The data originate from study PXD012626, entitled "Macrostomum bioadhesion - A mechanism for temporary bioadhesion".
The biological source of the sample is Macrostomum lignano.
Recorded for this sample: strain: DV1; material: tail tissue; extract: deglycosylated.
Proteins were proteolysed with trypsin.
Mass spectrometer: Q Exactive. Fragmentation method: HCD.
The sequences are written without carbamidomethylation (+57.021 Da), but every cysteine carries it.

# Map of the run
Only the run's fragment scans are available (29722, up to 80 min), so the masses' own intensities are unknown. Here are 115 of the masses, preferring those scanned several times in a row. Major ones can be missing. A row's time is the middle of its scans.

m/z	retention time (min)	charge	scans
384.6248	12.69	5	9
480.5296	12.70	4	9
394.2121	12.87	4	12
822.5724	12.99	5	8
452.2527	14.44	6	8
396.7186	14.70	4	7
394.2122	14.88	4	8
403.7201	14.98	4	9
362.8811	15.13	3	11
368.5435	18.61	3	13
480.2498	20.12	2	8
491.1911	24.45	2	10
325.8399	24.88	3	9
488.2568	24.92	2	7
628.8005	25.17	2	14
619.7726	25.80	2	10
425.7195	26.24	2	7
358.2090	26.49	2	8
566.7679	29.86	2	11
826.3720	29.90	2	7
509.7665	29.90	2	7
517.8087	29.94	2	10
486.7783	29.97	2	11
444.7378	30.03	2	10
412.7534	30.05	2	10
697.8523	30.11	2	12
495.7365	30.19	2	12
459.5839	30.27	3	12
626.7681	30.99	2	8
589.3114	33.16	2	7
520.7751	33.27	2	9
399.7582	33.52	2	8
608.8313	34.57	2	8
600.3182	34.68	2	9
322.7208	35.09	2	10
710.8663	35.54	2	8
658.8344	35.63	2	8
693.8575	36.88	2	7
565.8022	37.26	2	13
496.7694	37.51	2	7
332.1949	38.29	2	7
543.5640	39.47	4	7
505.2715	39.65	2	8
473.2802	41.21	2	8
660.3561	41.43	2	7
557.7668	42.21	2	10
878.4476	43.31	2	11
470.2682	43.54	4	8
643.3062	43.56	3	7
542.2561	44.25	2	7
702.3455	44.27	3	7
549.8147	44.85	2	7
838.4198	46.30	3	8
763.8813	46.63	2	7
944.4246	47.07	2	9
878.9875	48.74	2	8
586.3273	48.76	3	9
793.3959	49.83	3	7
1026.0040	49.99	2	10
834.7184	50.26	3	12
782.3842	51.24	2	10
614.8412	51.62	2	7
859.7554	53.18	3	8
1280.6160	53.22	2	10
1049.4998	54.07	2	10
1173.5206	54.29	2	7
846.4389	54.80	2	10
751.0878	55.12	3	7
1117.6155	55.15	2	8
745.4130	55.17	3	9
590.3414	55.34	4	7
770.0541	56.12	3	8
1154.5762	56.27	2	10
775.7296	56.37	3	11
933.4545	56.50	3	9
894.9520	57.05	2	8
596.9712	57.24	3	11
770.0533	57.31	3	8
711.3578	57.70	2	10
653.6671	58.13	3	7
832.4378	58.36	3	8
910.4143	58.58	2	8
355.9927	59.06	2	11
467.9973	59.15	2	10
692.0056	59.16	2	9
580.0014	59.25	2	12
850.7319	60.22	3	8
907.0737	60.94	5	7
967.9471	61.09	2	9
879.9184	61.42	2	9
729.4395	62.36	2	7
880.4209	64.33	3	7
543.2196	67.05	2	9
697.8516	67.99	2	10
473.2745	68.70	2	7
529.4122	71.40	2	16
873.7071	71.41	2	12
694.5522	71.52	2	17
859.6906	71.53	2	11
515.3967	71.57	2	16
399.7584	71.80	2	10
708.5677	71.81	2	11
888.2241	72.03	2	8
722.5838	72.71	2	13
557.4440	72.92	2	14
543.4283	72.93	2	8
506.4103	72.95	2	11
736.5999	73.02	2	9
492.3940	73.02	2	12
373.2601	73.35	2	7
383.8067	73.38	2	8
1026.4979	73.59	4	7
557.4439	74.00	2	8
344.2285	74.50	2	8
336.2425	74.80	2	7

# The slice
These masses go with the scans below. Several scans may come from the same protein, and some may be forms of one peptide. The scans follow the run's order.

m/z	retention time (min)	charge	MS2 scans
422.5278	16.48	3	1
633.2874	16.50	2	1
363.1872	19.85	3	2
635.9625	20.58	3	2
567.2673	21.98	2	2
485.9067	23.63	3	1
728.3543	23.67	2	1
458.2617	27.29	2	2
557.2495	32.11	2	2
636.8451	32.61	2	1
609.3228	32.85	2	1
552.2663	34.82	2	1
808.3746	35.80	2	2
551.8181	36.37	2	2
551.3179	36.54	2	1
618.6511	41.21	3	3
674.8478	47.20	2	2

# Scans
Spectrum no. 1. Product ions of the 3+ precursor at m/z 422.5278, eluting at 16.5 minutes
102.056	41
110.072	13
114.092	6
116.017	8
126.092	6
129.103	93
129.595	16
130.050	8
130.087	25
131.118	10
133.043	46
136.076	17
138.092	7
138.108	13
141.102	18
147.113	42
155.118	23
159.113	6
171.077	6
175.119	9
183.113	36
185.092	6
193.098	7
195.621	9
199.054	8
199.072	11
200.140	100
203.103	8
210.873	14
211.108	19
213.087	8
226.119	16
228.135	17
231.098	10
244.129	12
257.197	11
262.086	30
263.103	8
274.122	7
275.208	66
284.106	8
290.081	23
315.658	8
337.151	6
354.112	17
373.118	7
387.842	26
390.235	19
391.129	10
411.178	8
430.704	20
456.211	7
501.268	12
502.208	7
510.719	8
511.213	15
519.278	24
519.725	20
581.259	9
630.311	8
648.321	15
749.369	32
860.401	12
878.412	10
Rank 1: NLCETEEDKK
Confidence: 99%
Peak identities:
- 200.140: a2
- 129.103: y1-H2O
- 275.208: y2
- 133.043: imm C(cam)
- 147.113: y1
- 102.056: imm E
- 749.369: y6
- 262.086: internal CE-CO
- 130.087: y1-NH3
- 519.278: y4
- 290.081: internal CE
- 430.704: y7-H2O(2+)
- 519.725: y8(2+)
- 211.108: b2-NH3
- 390.235: y3
- 228.135: b2
- 129.595: y2-NH3(2+)
- 511.213: y8-NH3(2+)
- 648.321: y5
- 138.108: y2(2+)
- 501.268: y4-H2O
- 244.129: internal DK
- 860.401: y7-H2O
- 257.197: y2-H2O
- 231.098: internal ET
- 391.129: internal CET
- 878.412: y7
- 195.621: y3(2+)
- 315.658: y5-H2O(2+)
- 213.087: internal ET-H2O
- 630.311: y5-H2O
- 510.719: y8-H2O(2+)
- 203.103: internal ET-CO
- 274.122: internal LC
- 373.118: internal CET-H2O

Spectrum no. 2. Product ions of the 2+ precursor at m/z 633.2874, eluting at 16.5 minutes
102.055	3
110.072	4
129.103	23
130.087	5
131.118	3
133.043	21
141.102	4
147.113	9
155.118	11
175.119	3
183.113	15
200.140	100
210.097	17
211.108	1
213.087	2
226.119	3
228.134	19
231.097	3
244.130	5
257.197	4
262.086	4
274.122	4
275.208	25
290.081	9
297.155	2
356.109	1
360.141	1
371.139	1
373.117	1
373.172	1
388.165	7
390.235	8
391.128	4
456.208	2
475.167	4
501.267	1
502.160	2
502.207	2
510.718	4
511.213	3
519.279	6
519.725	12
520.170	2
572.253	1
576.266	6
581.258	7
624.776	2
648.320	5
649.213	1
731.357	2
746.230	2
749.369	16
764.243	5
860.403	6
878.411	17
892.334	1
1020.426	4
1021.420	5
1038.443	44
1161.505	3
Same neutral mass as scan 1, in a different charge state and at about the same time. The peaks in common include that scan's y1, y2, y3, y4, y5, y6, y7 and y8(2+).
Rank 1: NLCETEEDKK
Confidence: 99%
Peak identities:
- 200.140: a2
- 1038.443: y8
- 275.208: y2
- 129.103: y1-H2O
- 133.043: imm C(cam)
- 228.134: b2
- 878.411: y7
- 749.369: y6
- 519.725: y8(2+)
- 147.113: y1
- 290.081: internal CE
- 390.235: y3
- 388.165: b3
- 860.403: y7-H2O
- 519.279: y4
- 576.266: y9(2+)
- 648.320: y5
- 130.087: y1-NH3
- 1021.420: y8-NH3
- 244.130: internal DK
- 510.718: y8-H2O(2+)
- 262.086: internal CE-CO
- 274.122: internal LC
- 475.167: internal TEED
- 391.128: internal CET
- 257.197: y2-H2O
- 1020.426: y8-H2O
- 231.097: internal ET
- 511.213: y8-NH3(2+)
- 102.055: imm E
- 731.357: y6-H2O
- 624.776: prec-NH3(2+)
- 520.170: internal CETE
- 213.087: internal ET-H2O
- 360.141: internal ETE
- 371.139: b3-NH3
- 211.108: b2-NH3
- 501.267: y4-H2O
- 373.117: internal CET-H2O
- 373.172: internal EDK

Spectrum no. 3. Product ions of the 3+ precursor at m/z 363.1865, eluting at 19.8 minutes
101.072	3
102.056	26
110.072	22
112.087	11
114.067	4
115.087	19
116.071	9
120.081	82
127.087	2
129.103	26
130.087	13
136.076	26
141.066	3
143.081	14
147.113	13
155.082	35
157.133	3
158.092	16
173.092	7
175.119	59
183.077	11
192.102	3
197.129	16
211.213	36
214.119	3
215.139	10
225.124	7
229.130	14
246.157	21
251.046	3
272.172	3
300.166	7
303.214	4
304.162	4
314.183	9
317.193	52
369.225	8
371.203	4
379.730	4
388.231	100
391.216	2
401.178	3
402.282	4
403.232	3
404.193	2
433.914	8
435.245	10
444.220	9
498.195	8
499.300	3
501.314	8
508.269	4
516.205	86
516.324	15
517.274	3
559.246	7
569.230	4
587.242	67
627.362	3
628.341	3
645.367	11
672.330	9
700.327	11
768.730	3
Rank 1: ERDDALAAAR
Confidence: 90%
Peak identities:
- 388.231: y4
- 516.205: b4
- 587.242: b5
- 175.119: y1
- 317.193: y3
- 102.056: a1
- 246.157: y2
- 115.087: internal AA-CO
- 158.092: y1-NH3
- 229.130: y2-NH3
- 143.081: internal AA
- 112.087: imm R-NH3
- 700.327: b6
- 672.330: a6
- 498.195: b4-H2O
- 501.314: y5
- 300.166: y3-NH3
- 559.246: a5
- 371.203: y4-NH3
- 569.230: b5-H2O
- 401.178: b3
- 214.119: internal AAA

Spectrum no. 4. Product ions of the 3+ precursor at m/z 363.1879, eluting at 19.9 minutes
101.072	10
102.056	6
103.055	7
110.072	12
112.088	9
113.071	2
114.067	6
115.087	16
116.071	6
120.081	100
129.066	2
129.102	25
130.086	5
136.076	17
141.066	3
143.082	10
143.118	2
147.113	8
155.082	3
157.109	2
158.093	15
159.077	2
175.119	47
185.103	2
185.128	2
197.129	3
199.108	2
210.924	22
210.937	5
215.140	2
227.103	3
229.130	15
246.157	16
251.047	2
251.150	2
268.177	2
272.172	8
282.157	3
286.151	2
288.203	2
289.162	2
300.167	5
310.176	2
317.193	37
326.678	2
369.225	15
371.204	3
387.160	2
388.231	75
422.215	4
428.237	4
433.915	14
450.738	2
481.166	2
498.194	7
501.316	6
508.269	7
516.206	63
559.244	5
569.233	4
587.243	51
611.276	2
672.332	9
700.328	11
Same precursor as scan 3 and at about the same time. Recurring here: that scan's b4, b5, b6, y1, y2, y3, y4 and y5.
Rank 1: ERDDALAAAR
Confidence: 99%
Peak identities:
- 388.231: y4
- 516.206: b4
- 587.243: b5
- 175.119: y1
- 317.193: y3
- 115.087: internal AA-CO
- 246.157: y2
- 158.093: y1-NH3
- 229.130: y2-NH3
- 700.328: b6
- 143.082: internal AA
- 112.088: imm R-NH3
- 672.332: a6
- 498.194: b4-H2O
- 501.316: y5
- 102.056: a1
- 300.167: y3-NH3
- 559.244: a5
- 569.233: b5-H2O
- 371.204: y4-NH3
- 157.109: y1-H2O
- 185.128: internal AL
- 286.151: b2
- 387.160: internal RDD

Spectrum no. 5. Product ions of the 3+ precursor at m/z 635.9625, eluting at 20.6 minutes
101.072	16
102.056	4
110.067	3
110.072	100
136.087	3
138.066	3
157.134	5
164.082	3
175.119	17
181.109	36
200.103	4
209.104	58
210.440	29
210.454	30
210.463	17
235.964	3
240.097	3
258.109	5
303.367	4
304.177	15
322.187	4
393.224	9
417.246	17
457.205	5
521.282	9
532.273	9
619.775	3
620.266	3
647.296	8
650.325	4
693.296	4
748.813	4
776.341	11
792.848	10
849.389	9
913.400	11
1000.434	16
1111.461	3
Rank 1: HALAQEQQSHEDDLER
Confidence: 99%
Peak identities:
- 110.072: imm H
- 209.104: b2
- 181.109: a2
- 175.119: y1
- 417.246: y3
- 101.072: imm Q
- 1000.434: y8
- 304.177: b3-H2O
- 776.341: y6
- 913.400: y7
- 792.848: y13(2+)
- 849.389: y14(2+)
- 532.273: y4
- 521.282: b5
- 393.224: b4
- 647.296: y5
- 457.205: y7(2+)
- 258.109: internal QE
- 748.813: y12-NH3(2+)
- 650.325: b6
- 200.103: internal AQ
- 322.187: b3
- 102.056: imm E
- 693.296: y11(2+)
- 619.775: y10-H2O(2+)
- 1111.461: y9-NH3
- 620.266: y10-NH3(2+)
- 240.097: internal QE-H2O

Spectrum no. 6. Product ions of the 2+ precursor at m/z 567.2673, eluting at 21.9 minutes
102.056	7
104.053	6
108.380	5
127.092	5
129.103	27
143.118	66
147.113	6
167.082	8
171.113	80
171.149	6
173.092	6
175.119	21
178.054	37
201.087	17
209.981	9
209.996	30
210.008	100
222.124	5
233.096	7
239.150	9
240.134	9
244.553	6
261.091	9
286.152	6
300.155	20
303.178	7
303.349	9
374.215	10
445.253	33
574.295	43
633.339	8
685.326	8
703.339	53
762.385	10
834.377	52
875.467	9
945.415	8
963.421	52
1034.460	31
Rank 1: VAEMEEAAQR
Confidence: 99%
Peak identities:
- 171.113: b2
- 143.118: a2
- 703.339: y6
- 834.377: y7
- 963.421: y8
- 574.295: y5
- 445.253: y4
- 1034.460: y9
- 175.119: y1
- 300.155: b3
- 201.087: internal AE
- 374.215: y3
- 261.091: internal EM
- 685.326: y6-H2O
- 945.415: y8-H2O
- 233.096: internal EM-CO
- 303.178: y2
- 102.056: imm E
- 286.152: y2-NH3
- 173.092: internal AE-CO
- 104.053: imm M

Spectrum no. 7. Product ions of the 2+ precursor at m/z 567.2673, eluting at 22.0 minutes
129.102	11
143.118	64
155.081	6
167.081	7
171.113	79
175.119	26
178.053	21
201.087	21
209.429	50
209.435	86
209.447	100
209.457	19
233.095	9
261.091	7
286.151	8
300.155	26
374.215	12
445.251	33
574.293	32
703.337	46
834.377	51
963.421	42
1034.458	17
The same precursor as scan 6 and at about the same time. Recurring here: scan 6's y1, y3, y4, y5, y6, y7, y8 and y9.
Rank 1: VAEMEEAAQR
Confidence: 99%
Peak identities:
- 171.113: b2
- 143.118: a2
- 834.377: y7
- 703.337: y6
- 963.421: y8
- 445.251: y4
- 574.293: y5
- 300.155: b3
- 175.119: y1
- 201.087: internal AE
- 1034.458: y9
- 374.215: y3
- 233.095: internal EM-CO
- 286.151: y2-NH3
- 261.091: internal EM

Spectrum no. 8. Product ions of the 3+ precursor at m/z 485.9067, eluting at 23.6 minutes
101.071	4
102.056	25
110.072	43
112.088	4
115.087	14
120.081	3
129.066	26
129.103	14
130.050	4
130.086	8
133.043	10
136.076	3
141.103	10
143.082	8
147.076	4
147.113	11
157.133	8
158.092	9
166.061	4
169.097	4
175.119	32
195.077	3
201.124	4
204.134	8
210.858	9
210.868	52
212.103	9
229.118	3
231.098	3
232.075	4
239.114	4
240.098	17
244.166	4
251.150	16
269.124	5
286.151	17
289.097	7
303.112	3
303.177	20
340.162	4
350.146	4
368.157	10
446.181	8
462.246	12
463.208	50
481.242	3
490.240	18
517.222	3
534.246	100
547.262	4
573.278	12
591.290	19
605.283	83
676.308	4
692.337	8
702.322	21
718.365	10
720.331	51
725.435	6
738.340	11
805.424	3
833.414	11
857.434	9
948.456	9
Rank 1: EQLHTEIAACQR
Confidence: 99%
Peak identities:
- 534.246: y4
- 605.283: y5
- 720.331: b6-H2O
- 463.208: y3
- 110.072: imm H
- 175.119: y1
- 102.056: a1
- 303.177: y2
- 591.290: b5-H2O
- 490.240: b4-H2O
- 240.098: b2-H2O
- 286.151: y2-NH3
- 251.150: internal LH
- 115.087: internal AA-CO
- 738.340: b6
- 833.414: b7-H2O
- 133.043: imm C(cam)
- 368.157: internal HTE
- 718.365: y6
- 158.092: y1-NH3
- 948.456: y8
- 143.082: internal AA
- 446.181: y3-NH3
- 289.097: internal CQ
- 239.114: internal HT
- 232.075: internal AC
- 101.071: imm Q
- 350.146: internal HTE-H2O
- 112.088: imm R-NH3
- 517.222: y4-NH3
- 231.098: internal TE
- 303.112: internal AAC
- 481.242: internal LHTE

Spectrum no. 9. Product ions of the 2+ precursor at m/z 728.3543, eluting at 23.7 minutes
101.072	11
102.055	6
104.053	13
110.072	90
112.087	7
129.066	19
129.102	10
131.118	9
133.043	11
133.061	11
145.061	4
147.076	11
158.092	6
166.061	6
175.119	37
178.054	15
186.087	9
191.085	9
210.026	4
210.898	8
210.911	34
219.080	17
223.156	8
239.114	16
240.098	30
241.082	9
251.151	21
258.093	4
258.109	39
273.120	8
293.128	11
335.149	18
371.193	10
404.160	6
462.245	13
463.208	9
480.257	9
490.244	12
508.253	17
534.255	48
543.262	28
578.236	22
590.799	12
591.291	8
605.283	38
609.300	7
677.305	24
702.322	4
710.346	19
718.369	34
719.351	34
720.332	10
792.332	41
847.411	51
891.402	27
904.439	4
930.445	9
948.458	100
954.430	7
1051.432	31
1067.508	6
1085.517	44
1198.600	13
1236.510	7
The same neutral mass as scan 8, in a different charge state and at about the same time. Recurring here: scan 8's y1, y3, y5, y6 and y8.
Rank 1: EQLHTEIAACQR
Confidence: 99%
Peak identities:
- 948.458: y8
- 110.072: imm H
- 847.411: y7
- 1085.517: y9
- 258.109: b2
- 605.283: y5
- 175.119: y1
- 719.351: prec-H2O(2+)
- 718.369: y6
- 240.098: b2-H2O
- 543.262: y9(2+)
- 251.151: internal LH
- 508.253: b4
- 239.114: internal HT
- 1198.600: y10
- 590.799: y10-H2O(2+)
- 490.244: b4-H2O
- 133.043: imm C(cam)
- 101.072: imm Q
- 371.193: b3
- 720.332: b6-H2O
- 480.257: a4
- 241.082: b2-NH3
- 930.445: y8-H2O
- 463.208: y3
- 223.156: internal LH-CO
- 591.291: b5-H2O
- 609.300: b5
- 112.087: imm R-NH3
- 158.092: y1-NH3
- 102.055: a1
- 1067.508: y9-H2O

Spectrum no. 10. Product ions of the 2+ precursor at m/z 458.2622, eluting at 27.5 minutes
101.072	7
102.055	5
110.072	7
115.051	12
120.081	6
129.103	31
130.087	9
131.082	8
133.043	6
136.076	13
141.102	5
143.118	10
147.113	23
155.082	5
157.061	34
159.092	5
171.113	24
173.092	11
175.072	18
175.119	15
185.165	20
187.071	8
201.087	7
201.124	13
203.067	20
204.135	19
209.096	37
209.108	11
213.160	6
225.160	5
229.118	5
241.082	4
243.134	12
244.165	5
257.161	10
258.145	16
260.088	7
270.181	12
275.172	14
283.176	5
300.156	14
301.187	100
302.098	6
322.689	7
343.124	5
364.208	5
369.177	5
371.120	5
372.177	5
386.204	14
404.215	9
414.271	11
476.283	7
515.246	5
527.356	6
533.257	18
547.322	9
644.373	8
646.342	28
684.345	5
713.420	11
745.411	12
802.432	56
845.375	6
Rank 1: IGVLEEQK
Confidence: 99%
Peak identities:
- 802.432: y7
- 129.103: y1-H2O
- 646.342: y5
- 171.113: b2
- 147.113: y1
- 533.257: y4
- 258.145: y2-NH3
- 275.172: y2
- 386.204: y3-H2O
- 270.181: b3
- 745.411: y6
- 257.161: y2-H2O
- 143.118: a2
- 130.087: y1-NH3
- 404.215: y3
- 101.072: imm Q
- 102.055: imm E
- 372.177: internal LEE
- 515.246: y4-H2O

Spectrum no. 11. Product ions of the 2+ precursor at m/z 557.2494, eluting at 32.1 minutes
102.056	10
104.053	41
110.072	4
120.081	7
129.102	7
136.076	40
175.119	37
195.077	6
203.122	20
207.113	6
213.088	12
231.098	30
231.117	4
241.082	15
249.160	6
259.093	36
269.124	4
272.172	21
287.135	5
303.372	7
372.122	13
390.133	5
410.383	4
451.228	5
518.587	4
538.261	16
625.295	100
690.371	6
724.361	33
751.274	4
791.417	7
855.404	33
Rank 1: EEMVSSFER
Confidence: 99%
Peak identities:
- 625.295: y5
- 104.053: imm M
- 175.119: y1
- 259.093: b2
- 724.361: y6
- 855.404: y7
- 231.098: a2
- 203.122: internal MV-CO
- 538.261: y4
- 241.082: b2-H2O
- 372.122: b3-H2O
- 102.056: a1
- 120.081: imm F
- 390.133: b3
- 451.228: y3
- 287.135: y2-NH3
- 231.117: internal MV

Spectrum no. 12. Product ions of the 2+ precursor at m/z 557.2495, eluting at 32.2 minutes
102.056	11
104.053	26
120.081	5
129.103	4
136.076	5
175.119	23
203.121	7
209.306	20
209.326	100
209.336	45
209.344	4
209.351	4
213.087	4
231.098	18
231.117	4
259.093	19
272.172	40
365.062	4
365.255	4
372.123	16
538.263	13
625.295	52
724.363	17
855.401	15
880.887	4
Same precursor as scan 11 and at about the same time. Shared peaks include scan 11's b2, y1, y4, y5, y6 and y7.
Rank 1: EEMVSSFER
Confidence: 99%
Peak identities:
- 625.295: y5
- 104.053: imm M
- 175.119: y1
- 259.093: b2
- 231.098: a2
- 724.363: y6
- 372.123: b3-H2O
- 855.401: y7
- 538.263: y4
- 102.056: a1
- 203.121: internal MV-CO
- 120.081: imm F
- 231.117: internal MV

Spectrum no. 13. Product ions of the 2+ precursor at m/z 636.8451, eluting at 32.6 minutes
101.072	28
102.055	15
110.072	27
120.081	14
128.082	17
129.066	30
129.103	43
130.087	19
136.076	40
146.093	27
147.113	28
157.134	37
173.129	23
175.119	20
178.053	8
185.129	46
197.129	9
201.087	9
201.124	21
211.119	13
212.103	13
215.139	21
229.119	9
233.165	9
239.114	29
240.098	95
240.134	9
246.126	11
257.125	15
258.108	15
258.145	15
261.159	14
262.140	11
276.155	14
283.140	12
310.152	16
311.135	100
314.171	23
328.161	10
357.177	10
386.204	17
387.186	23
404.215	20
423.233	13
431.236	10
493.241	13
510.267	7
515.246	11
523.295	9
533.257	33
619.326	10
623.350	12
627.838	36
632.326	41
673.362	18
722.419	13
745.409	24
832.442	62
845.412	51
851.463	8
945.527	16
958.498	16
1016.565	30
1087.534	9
Rank 1: QQALSIVEQEK
Confidence: 99%
Peak identities:
- 311.135: b3-NH3
- 240.098: b2-NH3
- 832.442: y7
- 185.129: internal AL
- 129.103: y1-H2O
- 632.326: y5
- 157.134: internal AL-CO
- 627.838: prec-H2O(2+)
- 533.257: y4
- 1016.565: y9
- 239.114: b2-H2O
- 147.113: y1
- 101.072: a1
- 745.409: y6
- 387.186: y3-NH3
- 173.129: internal LS-CO
- 201.124: internal LS
- 404.215: y3
- 130.087: y1-NH3
- 386.204: y3-H2O
- 310.152: b3-H2O
- 945.527: y8
- 257.125: b2
- 258.145: y2-H2O
- 102.055: imm E
- 258.108: internal EQ
- 276.155: y2
- 722.419: b7-H2O
- 423.233: b4-H2O
- 623.350: b6-H2O
- 515.246: y4-H2O
- 357.177: internal VEQ
- 328.161: b3
- 229.119: internal VE
- 851.463: b8-H2O
- 510.267: b5-H2O

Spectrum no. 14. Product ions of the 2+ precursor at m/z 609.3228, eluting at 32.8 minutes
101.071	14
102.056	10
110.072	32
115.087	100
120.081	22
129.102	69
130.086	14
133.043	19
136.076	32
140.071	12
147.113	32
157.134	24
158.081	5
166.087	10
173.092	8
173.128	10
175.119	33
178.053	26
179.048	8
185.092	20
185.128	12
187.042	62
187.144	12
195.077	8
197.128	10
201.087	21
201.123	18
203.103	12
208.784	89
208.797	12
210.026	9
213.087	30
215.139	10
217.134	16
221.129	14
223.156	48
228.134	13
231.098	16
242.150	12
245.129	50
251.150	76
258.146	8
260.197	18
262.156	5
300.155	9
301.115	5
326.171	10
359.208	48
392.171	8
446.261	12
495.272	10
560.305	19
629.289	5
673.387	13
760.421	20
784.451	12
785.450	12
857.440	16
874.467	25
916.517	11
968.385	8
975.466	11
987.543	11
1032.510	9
Rank 1: ETINSLNGELK
Confidence: 99%
Peak identities:
- 129.102: y1-H2O
- 147.113: y1
- 213.087: b2-H2O
- 874.467: y8
- 760.421: y7
- 560.305: y5
- 260.197: y2
- 857.440: y8-NH3
- 231.098: b2
- 130.086: y1-NH3
- 673.387: y6
- 203.103: a2
- 446.261: y4
- 987.543: y9
- 326.171: b3-H2O
- 102.056: a1

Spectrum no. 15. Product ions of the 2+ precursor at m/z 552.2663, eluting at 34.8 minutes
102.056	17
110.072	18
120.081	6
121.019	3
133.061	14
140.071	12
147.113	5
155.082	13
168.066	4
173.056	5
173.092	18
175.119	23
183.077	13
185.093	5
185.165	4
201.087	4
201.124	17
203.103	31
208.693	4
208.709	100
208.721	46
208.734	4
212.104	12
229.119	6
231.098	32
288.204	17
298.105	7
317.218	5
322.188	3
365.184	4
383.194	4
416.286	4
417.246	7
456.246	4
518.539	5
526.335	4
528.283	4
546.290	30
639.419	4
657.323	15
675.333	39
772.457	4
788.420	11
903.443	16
Rank 1: EADLEEELR
Confidence: 99%
Peak identities:
- 675.333: y5
- 546.290: y4
- 175.119: y1
- 173.092: a2
- 288.204: y2
- 102.056: a1
- 903.443: y7
- 657.323: y5-H2O
- 183.077: b2-H2O
- 788.420: y6
- 417.246: y3
- 298.105: b3-H2O
- 528.283: y4-H2O
- 201.087: b2

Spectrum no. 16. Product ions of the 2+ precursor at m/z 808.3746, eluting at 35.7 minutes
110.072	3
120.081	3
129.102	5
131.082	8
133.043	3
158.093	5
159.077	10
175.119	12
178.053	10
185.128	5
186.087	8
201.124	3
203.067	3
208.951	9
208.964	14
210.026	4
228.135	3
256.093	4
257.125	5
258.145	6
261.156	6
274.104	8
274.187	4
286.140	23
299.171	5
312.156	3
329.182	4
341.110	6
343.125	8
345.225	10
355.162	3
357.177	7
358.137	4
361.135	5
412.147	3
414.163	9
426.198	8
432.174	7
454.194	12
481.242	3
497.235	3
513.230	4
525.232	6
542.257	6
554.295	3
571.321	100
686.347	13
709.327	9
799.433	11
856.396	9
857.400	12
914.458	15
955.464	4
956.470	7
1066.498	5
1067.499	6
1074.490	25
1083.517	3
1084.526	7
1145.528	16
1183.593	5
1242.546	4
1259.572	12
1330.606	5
Rank 1: GDIANACDIDPEAVR
Confidence: 99%
Peak identities:
- 571.321: y5
- 1074.490: y9
- 286.140: b3
- 1145.528: y10
- 914.458: y8
- 686.347: y6
- 175.119: y1
- 1259.572: y11
- 454.194: b5-NH3
- 799.433: y7
- 345.225: y3
- 186.087: internal AN
- 357.177: b4
- 525.232: b6-NH3
- 542.257: b6
- 258.145: a3
- 257.125: internal ANA
- 185.128: internal IA
- 1330.606: y12
- 158.093: y1-NH3
- 299.171: internal IAN
- 274.187: y2
- 1242.546: y11-NH3
- 329.182: a4
- 133.043: imm C(cam)
- 554.295: y5-NH3

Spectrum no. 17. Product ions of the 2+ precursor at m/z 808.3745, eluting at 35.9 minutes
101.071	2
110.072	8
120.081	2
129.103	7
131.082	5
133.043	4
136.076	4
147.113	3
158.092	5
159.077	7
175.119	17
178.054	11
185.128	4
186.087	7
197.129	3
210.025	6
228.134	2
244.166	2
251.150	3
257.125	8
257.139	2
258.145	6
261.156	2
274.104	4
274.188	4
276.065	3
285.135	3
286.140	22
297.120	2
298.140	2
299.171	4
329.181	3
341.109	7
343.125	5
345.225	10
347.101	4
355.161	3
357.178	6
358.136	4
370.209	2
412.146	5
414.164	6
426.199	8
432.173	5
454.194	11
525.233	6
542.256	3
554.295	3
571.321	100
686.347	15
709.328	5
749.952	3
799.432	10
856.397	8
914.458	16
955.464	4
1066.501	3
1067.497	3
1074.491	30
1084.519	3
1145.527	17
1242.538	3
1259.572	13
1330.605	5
Same precursor as scan 16 and at about the same time. Shared peaks include scan 16's y5, y6, y7, y8, y9, y10, y11 and y12.
Rank 1: GDIANACDIDPEAVR
Confidence: 99%
Peak identities:
- 571.321: y5
- 1074.491: y9
- 286.140: b3
- 175.119: y1
- 1145.527: y10
- 914.458: y8
- 686.347: y6
- 1259.572: y11
- 454.194: b5-NH3
- 345.225: y3
- 799.432: y7
- 257.125: internal ANA
- 186.087: internal AN
- 357.178: b4
- 525.233: b6-NH3
- 258.145: a3
- 1330.605: y12
- 158.092: y1-NH3
- 133.043: imm C(cam)
- 185.128: internal IA
- 347.101: internal ACD
- 299.171: internal IAN
- 274.188: y2
- 329.181: a4
- 554.295: y5-NH3
- 542.256: b6
- 276.065: internal CD
- 1242.538: y11-NH3
- 370.209: internal IANA
- 298.140: internal PEA

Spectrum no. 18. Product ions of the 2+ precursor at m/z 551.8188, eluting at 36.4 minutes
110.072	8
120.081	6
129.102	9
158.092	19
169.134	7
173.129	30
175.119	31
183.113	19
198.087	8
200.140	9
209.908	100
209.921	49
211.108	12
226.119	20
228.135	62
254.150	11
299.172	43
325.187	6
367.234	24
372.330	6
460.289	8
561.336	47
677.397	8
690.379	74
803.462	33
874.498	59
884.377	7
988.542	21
Rank 1: INALETTLAR via the M+1 peak
Confidence: 99%
Peak identities:
- 690.379: y6
- 228.135: b2
- 874.498: y8
- 561.336: y5
- 299.172: b3
- 803.462: y7
- 175.119: y1
- 988.542: y9
- 158.092: y1-NH3
- 211.108: b2-NH3
- 200.140: a2
- 460.289: y4

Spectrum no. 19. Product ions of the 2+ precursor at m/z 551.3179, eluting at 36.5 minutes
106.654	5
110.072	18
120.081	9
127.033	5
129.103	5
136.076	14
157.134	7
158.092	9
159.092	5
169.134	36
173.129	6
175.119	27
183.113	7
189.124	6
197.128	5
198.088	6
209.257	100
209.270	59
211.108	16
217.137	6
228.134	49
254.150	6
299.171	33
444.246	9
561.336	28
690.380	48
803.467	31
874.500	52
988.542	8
Rank 1: INALETTLAR
Confidence: 99%
Peak identities:
- 874.500: y8
- 228.134: b2
- 690.380: y6
- 299.171: b3
- 803.467: y7
- 561.336: y5
- 175.119: y1
- 211.108: b2-NH3
- 158.092: y1-NH3
- 988.542: y9

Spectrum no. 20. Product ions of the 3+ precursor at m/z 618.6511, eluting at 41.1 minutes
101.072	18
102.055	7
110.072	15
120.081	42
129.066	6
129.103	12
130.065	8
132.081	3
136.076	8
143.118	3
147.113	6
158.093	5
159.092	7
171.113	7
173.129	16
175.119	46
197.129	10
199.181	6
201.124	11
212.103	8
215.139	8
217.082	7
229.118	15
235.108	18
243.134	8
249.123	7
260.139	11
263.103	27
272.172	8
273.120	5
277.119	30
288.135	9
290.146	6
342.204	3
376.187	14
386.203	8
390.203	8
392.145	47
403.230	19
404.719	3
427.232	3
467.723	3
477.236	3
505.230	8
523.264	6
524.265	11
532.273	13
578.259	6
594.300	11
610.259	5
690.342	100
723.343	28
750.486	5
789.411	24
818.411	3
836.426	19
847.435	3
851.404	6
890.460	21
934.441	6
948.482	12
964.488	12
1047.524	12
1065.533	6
Rank 1: LGNTHAELQTVASELDR
Confidence: 99%
Peak identities:
- 690.342: y6
- 175.119: y1
- 723.343: b7
- 789.411: y7
- 890.460: y8
- 403.230: y3
- 836.426: b8
- 101.072: imm Q
- 173.129: internal TV-CO
- 110.072: imm H
- 229.118: internal LD
- 532.273: y4
- 964.488: b9
- 1047.524: b10-H2O
- 524.265: b10-H2O(2+)
- 594.300: b6
- 201.124: internal TV
- 215.139: internal EL-CO
- 386.203: b4
- 243.134: internal EL
- 171.113: b2
- 102.055: imm E
- 217.082: internal SE
- 523.264: b5
- 1065.533: b10
- 290.146: y2
- 158.093: y1-NH3
- 273.120: y2-NH3
- 143.118: a2
- 818.411: b8-H2O

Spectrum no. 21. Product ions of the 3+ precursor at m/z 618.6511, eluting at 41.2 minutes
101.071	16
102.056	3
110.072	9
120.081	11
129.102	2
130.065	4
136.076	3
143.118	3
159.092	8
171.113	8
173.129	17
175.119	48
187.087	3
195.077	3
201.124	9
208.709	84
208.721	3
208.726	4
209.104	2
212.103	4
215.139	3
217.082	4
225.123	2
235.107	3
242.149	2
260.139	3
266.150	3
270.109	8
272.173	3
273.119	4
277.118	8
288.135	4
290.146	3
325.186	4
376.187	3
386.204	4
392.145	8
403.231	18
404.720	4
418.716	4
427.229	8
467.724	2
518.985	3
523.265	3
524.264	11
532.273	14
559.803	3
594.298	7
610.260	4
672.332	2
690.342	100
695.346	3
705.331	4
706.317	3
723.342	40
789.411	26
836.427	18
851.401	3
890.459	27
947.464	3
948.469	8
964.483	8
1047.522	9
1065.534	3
The same precursor as scan 20 and at about the same time. Shared peaks include scan 20's b10, y1, y2, y3, y4, y6, y7 and y8.
Rank 1: LGNTHAELQTVASELDR
Confidence: 99%
Peak identities:
- 690.342: y6
- 175.119: y1
- 723.342: b7
- 890.459: y8
- 789.411: y7
- 836.427: b8
- 403.231: y3
- 173.129: internal TV-CO
- 101.071: imm Q
- 532.273: y4
- 524.264: b10-H2O(2+)
- 201.124: internal TV
- 1047.522: b10-H2O
- 110.072: imm H
- 964.483: b9
- 171.113: b2
- 594.298: b6
- 273.119: y2-NH3
- 705.331: b7-H2O
- 386.204: b4
- 418.716: b8(2+)
- 217.082: internal SE
- 1065.534: b10
- 523.265: b5
- 290.146: y2
- 143.118: a2
- 706.317: b7-NH3
- 695.346: a7
- 947.464: b9-NH3
- 102.056: imm E
- 209.104: internal HA
- 242.149: internal LQ
- 672.332: y6-H2O

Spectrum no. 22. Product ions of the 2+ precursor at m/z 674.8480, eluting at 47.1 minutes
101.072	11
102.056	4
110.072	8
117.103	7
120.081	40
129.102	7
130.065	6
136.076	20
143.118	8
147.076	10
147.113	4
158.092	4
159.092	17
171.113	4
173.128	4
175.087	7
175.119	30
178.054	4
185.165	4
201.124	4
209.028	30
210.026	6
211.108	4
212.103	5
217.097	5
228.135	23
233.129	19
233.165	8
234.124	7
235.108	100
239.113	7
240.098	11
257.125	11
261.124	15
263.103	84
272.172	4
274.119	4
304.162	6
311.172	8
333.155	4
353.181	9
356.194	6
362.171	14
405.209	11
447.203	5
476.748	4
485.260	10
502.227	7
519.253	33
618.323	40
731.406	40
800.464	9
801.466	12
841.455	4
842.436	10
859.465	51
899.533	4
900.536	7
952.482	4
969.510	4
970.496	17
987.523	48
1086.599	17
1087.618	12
Rank 1: DFVQQLVNTER
Confidence: 99%
Peak identities:
- 235.108: a2
- 263.103: b2
- 859.465: y7
- 987.523: y8
- 120.081: imm F
- 731.406: y6
- 618.323: y5
- 519.253: y4
- 175.119: y1
- 228.135: internal VQ
- 970.496: y8-NH3
- 1086.599: y9
- 362.171: b3
- 101.072: imm Q
- 257.125: internal QQ
- 405.209: y3
- 485.260: y8-H2O(2+)
- 842.436: y7-NH3
- 502.227: y4-NH3
- 304.162: y2
- 356.194: internal VQQ
- 102.056: imm E
- 841.455: y7-H2O
- 969.510: y8-H2O
- 158.092: y1-NH3

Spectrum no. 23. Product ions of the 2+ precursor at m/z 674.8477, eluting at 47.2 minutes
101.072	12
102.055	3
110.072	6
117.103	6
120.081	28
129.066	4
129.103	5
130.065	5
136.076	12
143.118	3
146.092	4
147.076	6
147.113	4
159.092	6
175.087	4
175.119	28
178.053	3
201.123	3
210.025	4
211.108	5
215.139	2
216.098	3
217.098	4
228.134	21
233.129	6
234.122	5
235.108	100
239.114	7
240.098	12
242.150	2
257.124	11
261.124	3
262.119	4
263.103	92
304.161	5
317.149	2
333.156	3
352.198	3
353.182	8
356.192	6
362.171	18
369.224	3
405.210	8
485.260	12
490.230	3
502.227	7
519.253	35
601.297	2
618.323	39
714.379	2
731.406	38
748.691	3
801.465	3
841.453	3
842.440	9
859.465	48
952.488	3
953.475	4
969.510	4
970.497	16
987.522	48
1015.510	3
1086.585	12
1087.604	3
Same precursor as scan 22 and at about the same time. The peaks in common include that scan's y2, y3, y4, y5, y6, y7, y8 and y9.
Rank 1: DFVQQLVNTER
Confidence: 99%
Peak identities:
- 235.108: a2
- 263.103: b2
- 987.522: y8
- 859.465: y7
- 618.323: y5
- 731.406: y6
- 519.253: y4
- 120.081: imm F
- 175.119: y1
- 228.134: internal VQ
- 362.171: b3
- 970.497: y8-NH3
- 1086.585: y9
- 485.260: y8-H2O(2+)
- 101.072: imm Q
- 257.124: internal QQ
- 842.440: y7-NH3
- 405.210: y3
- 502.227: y4-NH3
- 356.192: internal VQQ
- 304.161: y2
- 969.510: y8-H2O
- 841.453: y7-H2O
- 102.055: imm E
- 216.098: internal NT
- 490.230: b4
- 714.379: y6-NH3
- 242.150: internal QL
- 601.297: y5-NH3

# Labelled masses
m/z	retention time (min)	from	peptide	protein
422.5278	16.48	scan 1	NLCETEEDKK	Rootletin (A0A1I8FWZ5)
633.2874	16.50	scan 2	NLCETEEDKK	Rootletin (A0A1I8FWZ5)
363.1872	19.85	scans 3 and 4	ERDDALAAAR	Rootletin (A0A1I8FWZ5)
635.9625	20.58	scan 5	HALAQEQQSHEDDLER	Rootletin (A0A1I8FWZ5)
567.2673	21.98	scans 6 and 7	VAEMEEAAQR	Rootletin (A0A1I8FWZ5)
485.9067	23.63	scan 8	EQLHTEIAACQR	Rootletin (A0A1I8FWZ5)
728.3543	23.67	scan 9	EQLHTEIAACQR	Rootletin (A0A1I8FWZ5)
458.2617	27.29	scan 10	IGVLEEQK	Rootletin (A0A1I8FWZ5)
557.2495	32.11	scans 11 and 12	EEMVSSFER	Rootletin (A0A1I8FWZ5)
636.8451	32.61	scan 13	QQALSIVEQEK	Rootletin (A0A1I8FWZ5)
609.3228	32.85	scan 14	ETINSLNGELK	Rootletin (A0A1I8FWZ5)
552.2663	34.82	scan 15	EADLEEELR	Rootletin (A0A1I8FWZ5)
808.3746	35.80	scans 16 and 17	GDIANACDIDPEAVR	Rootletin (A0A1I8FWZ5)
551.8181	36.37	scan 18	INALETTLAR via the M+1 peak	Rootletin (A0A1I8FWZ5)
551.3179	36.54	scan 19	INALETTLAR	Rootletin (A0A1I8FWZ5)
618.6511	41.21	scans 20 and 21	LGNTHAELQTVASELDR	Rootletin (A0A1I8FWZ5)
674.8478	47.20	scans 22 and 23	DFVQQLVNTER	Rootletin (A0A1I8FWZ5)

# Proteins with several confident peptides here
- Scans 1, 2, 3, 4, 5, 6, 7, 8, 9, 10, 11, 12, 13, 14, 15, 16, 17, 18, 19, 20, 21, 22 and 23: 14 peptides of Rootletin (A0A1I8FWZ5). These scans cover residues 992-1007, 1035-1043, 1046-1057, 1071-1081, 1088-1104, 1118-1128, 1237-1244, 1342-1350, 1402-1411, 1506-1520, 1525-1545, 1551-1560 and 1571-1580 of its 2178 residues.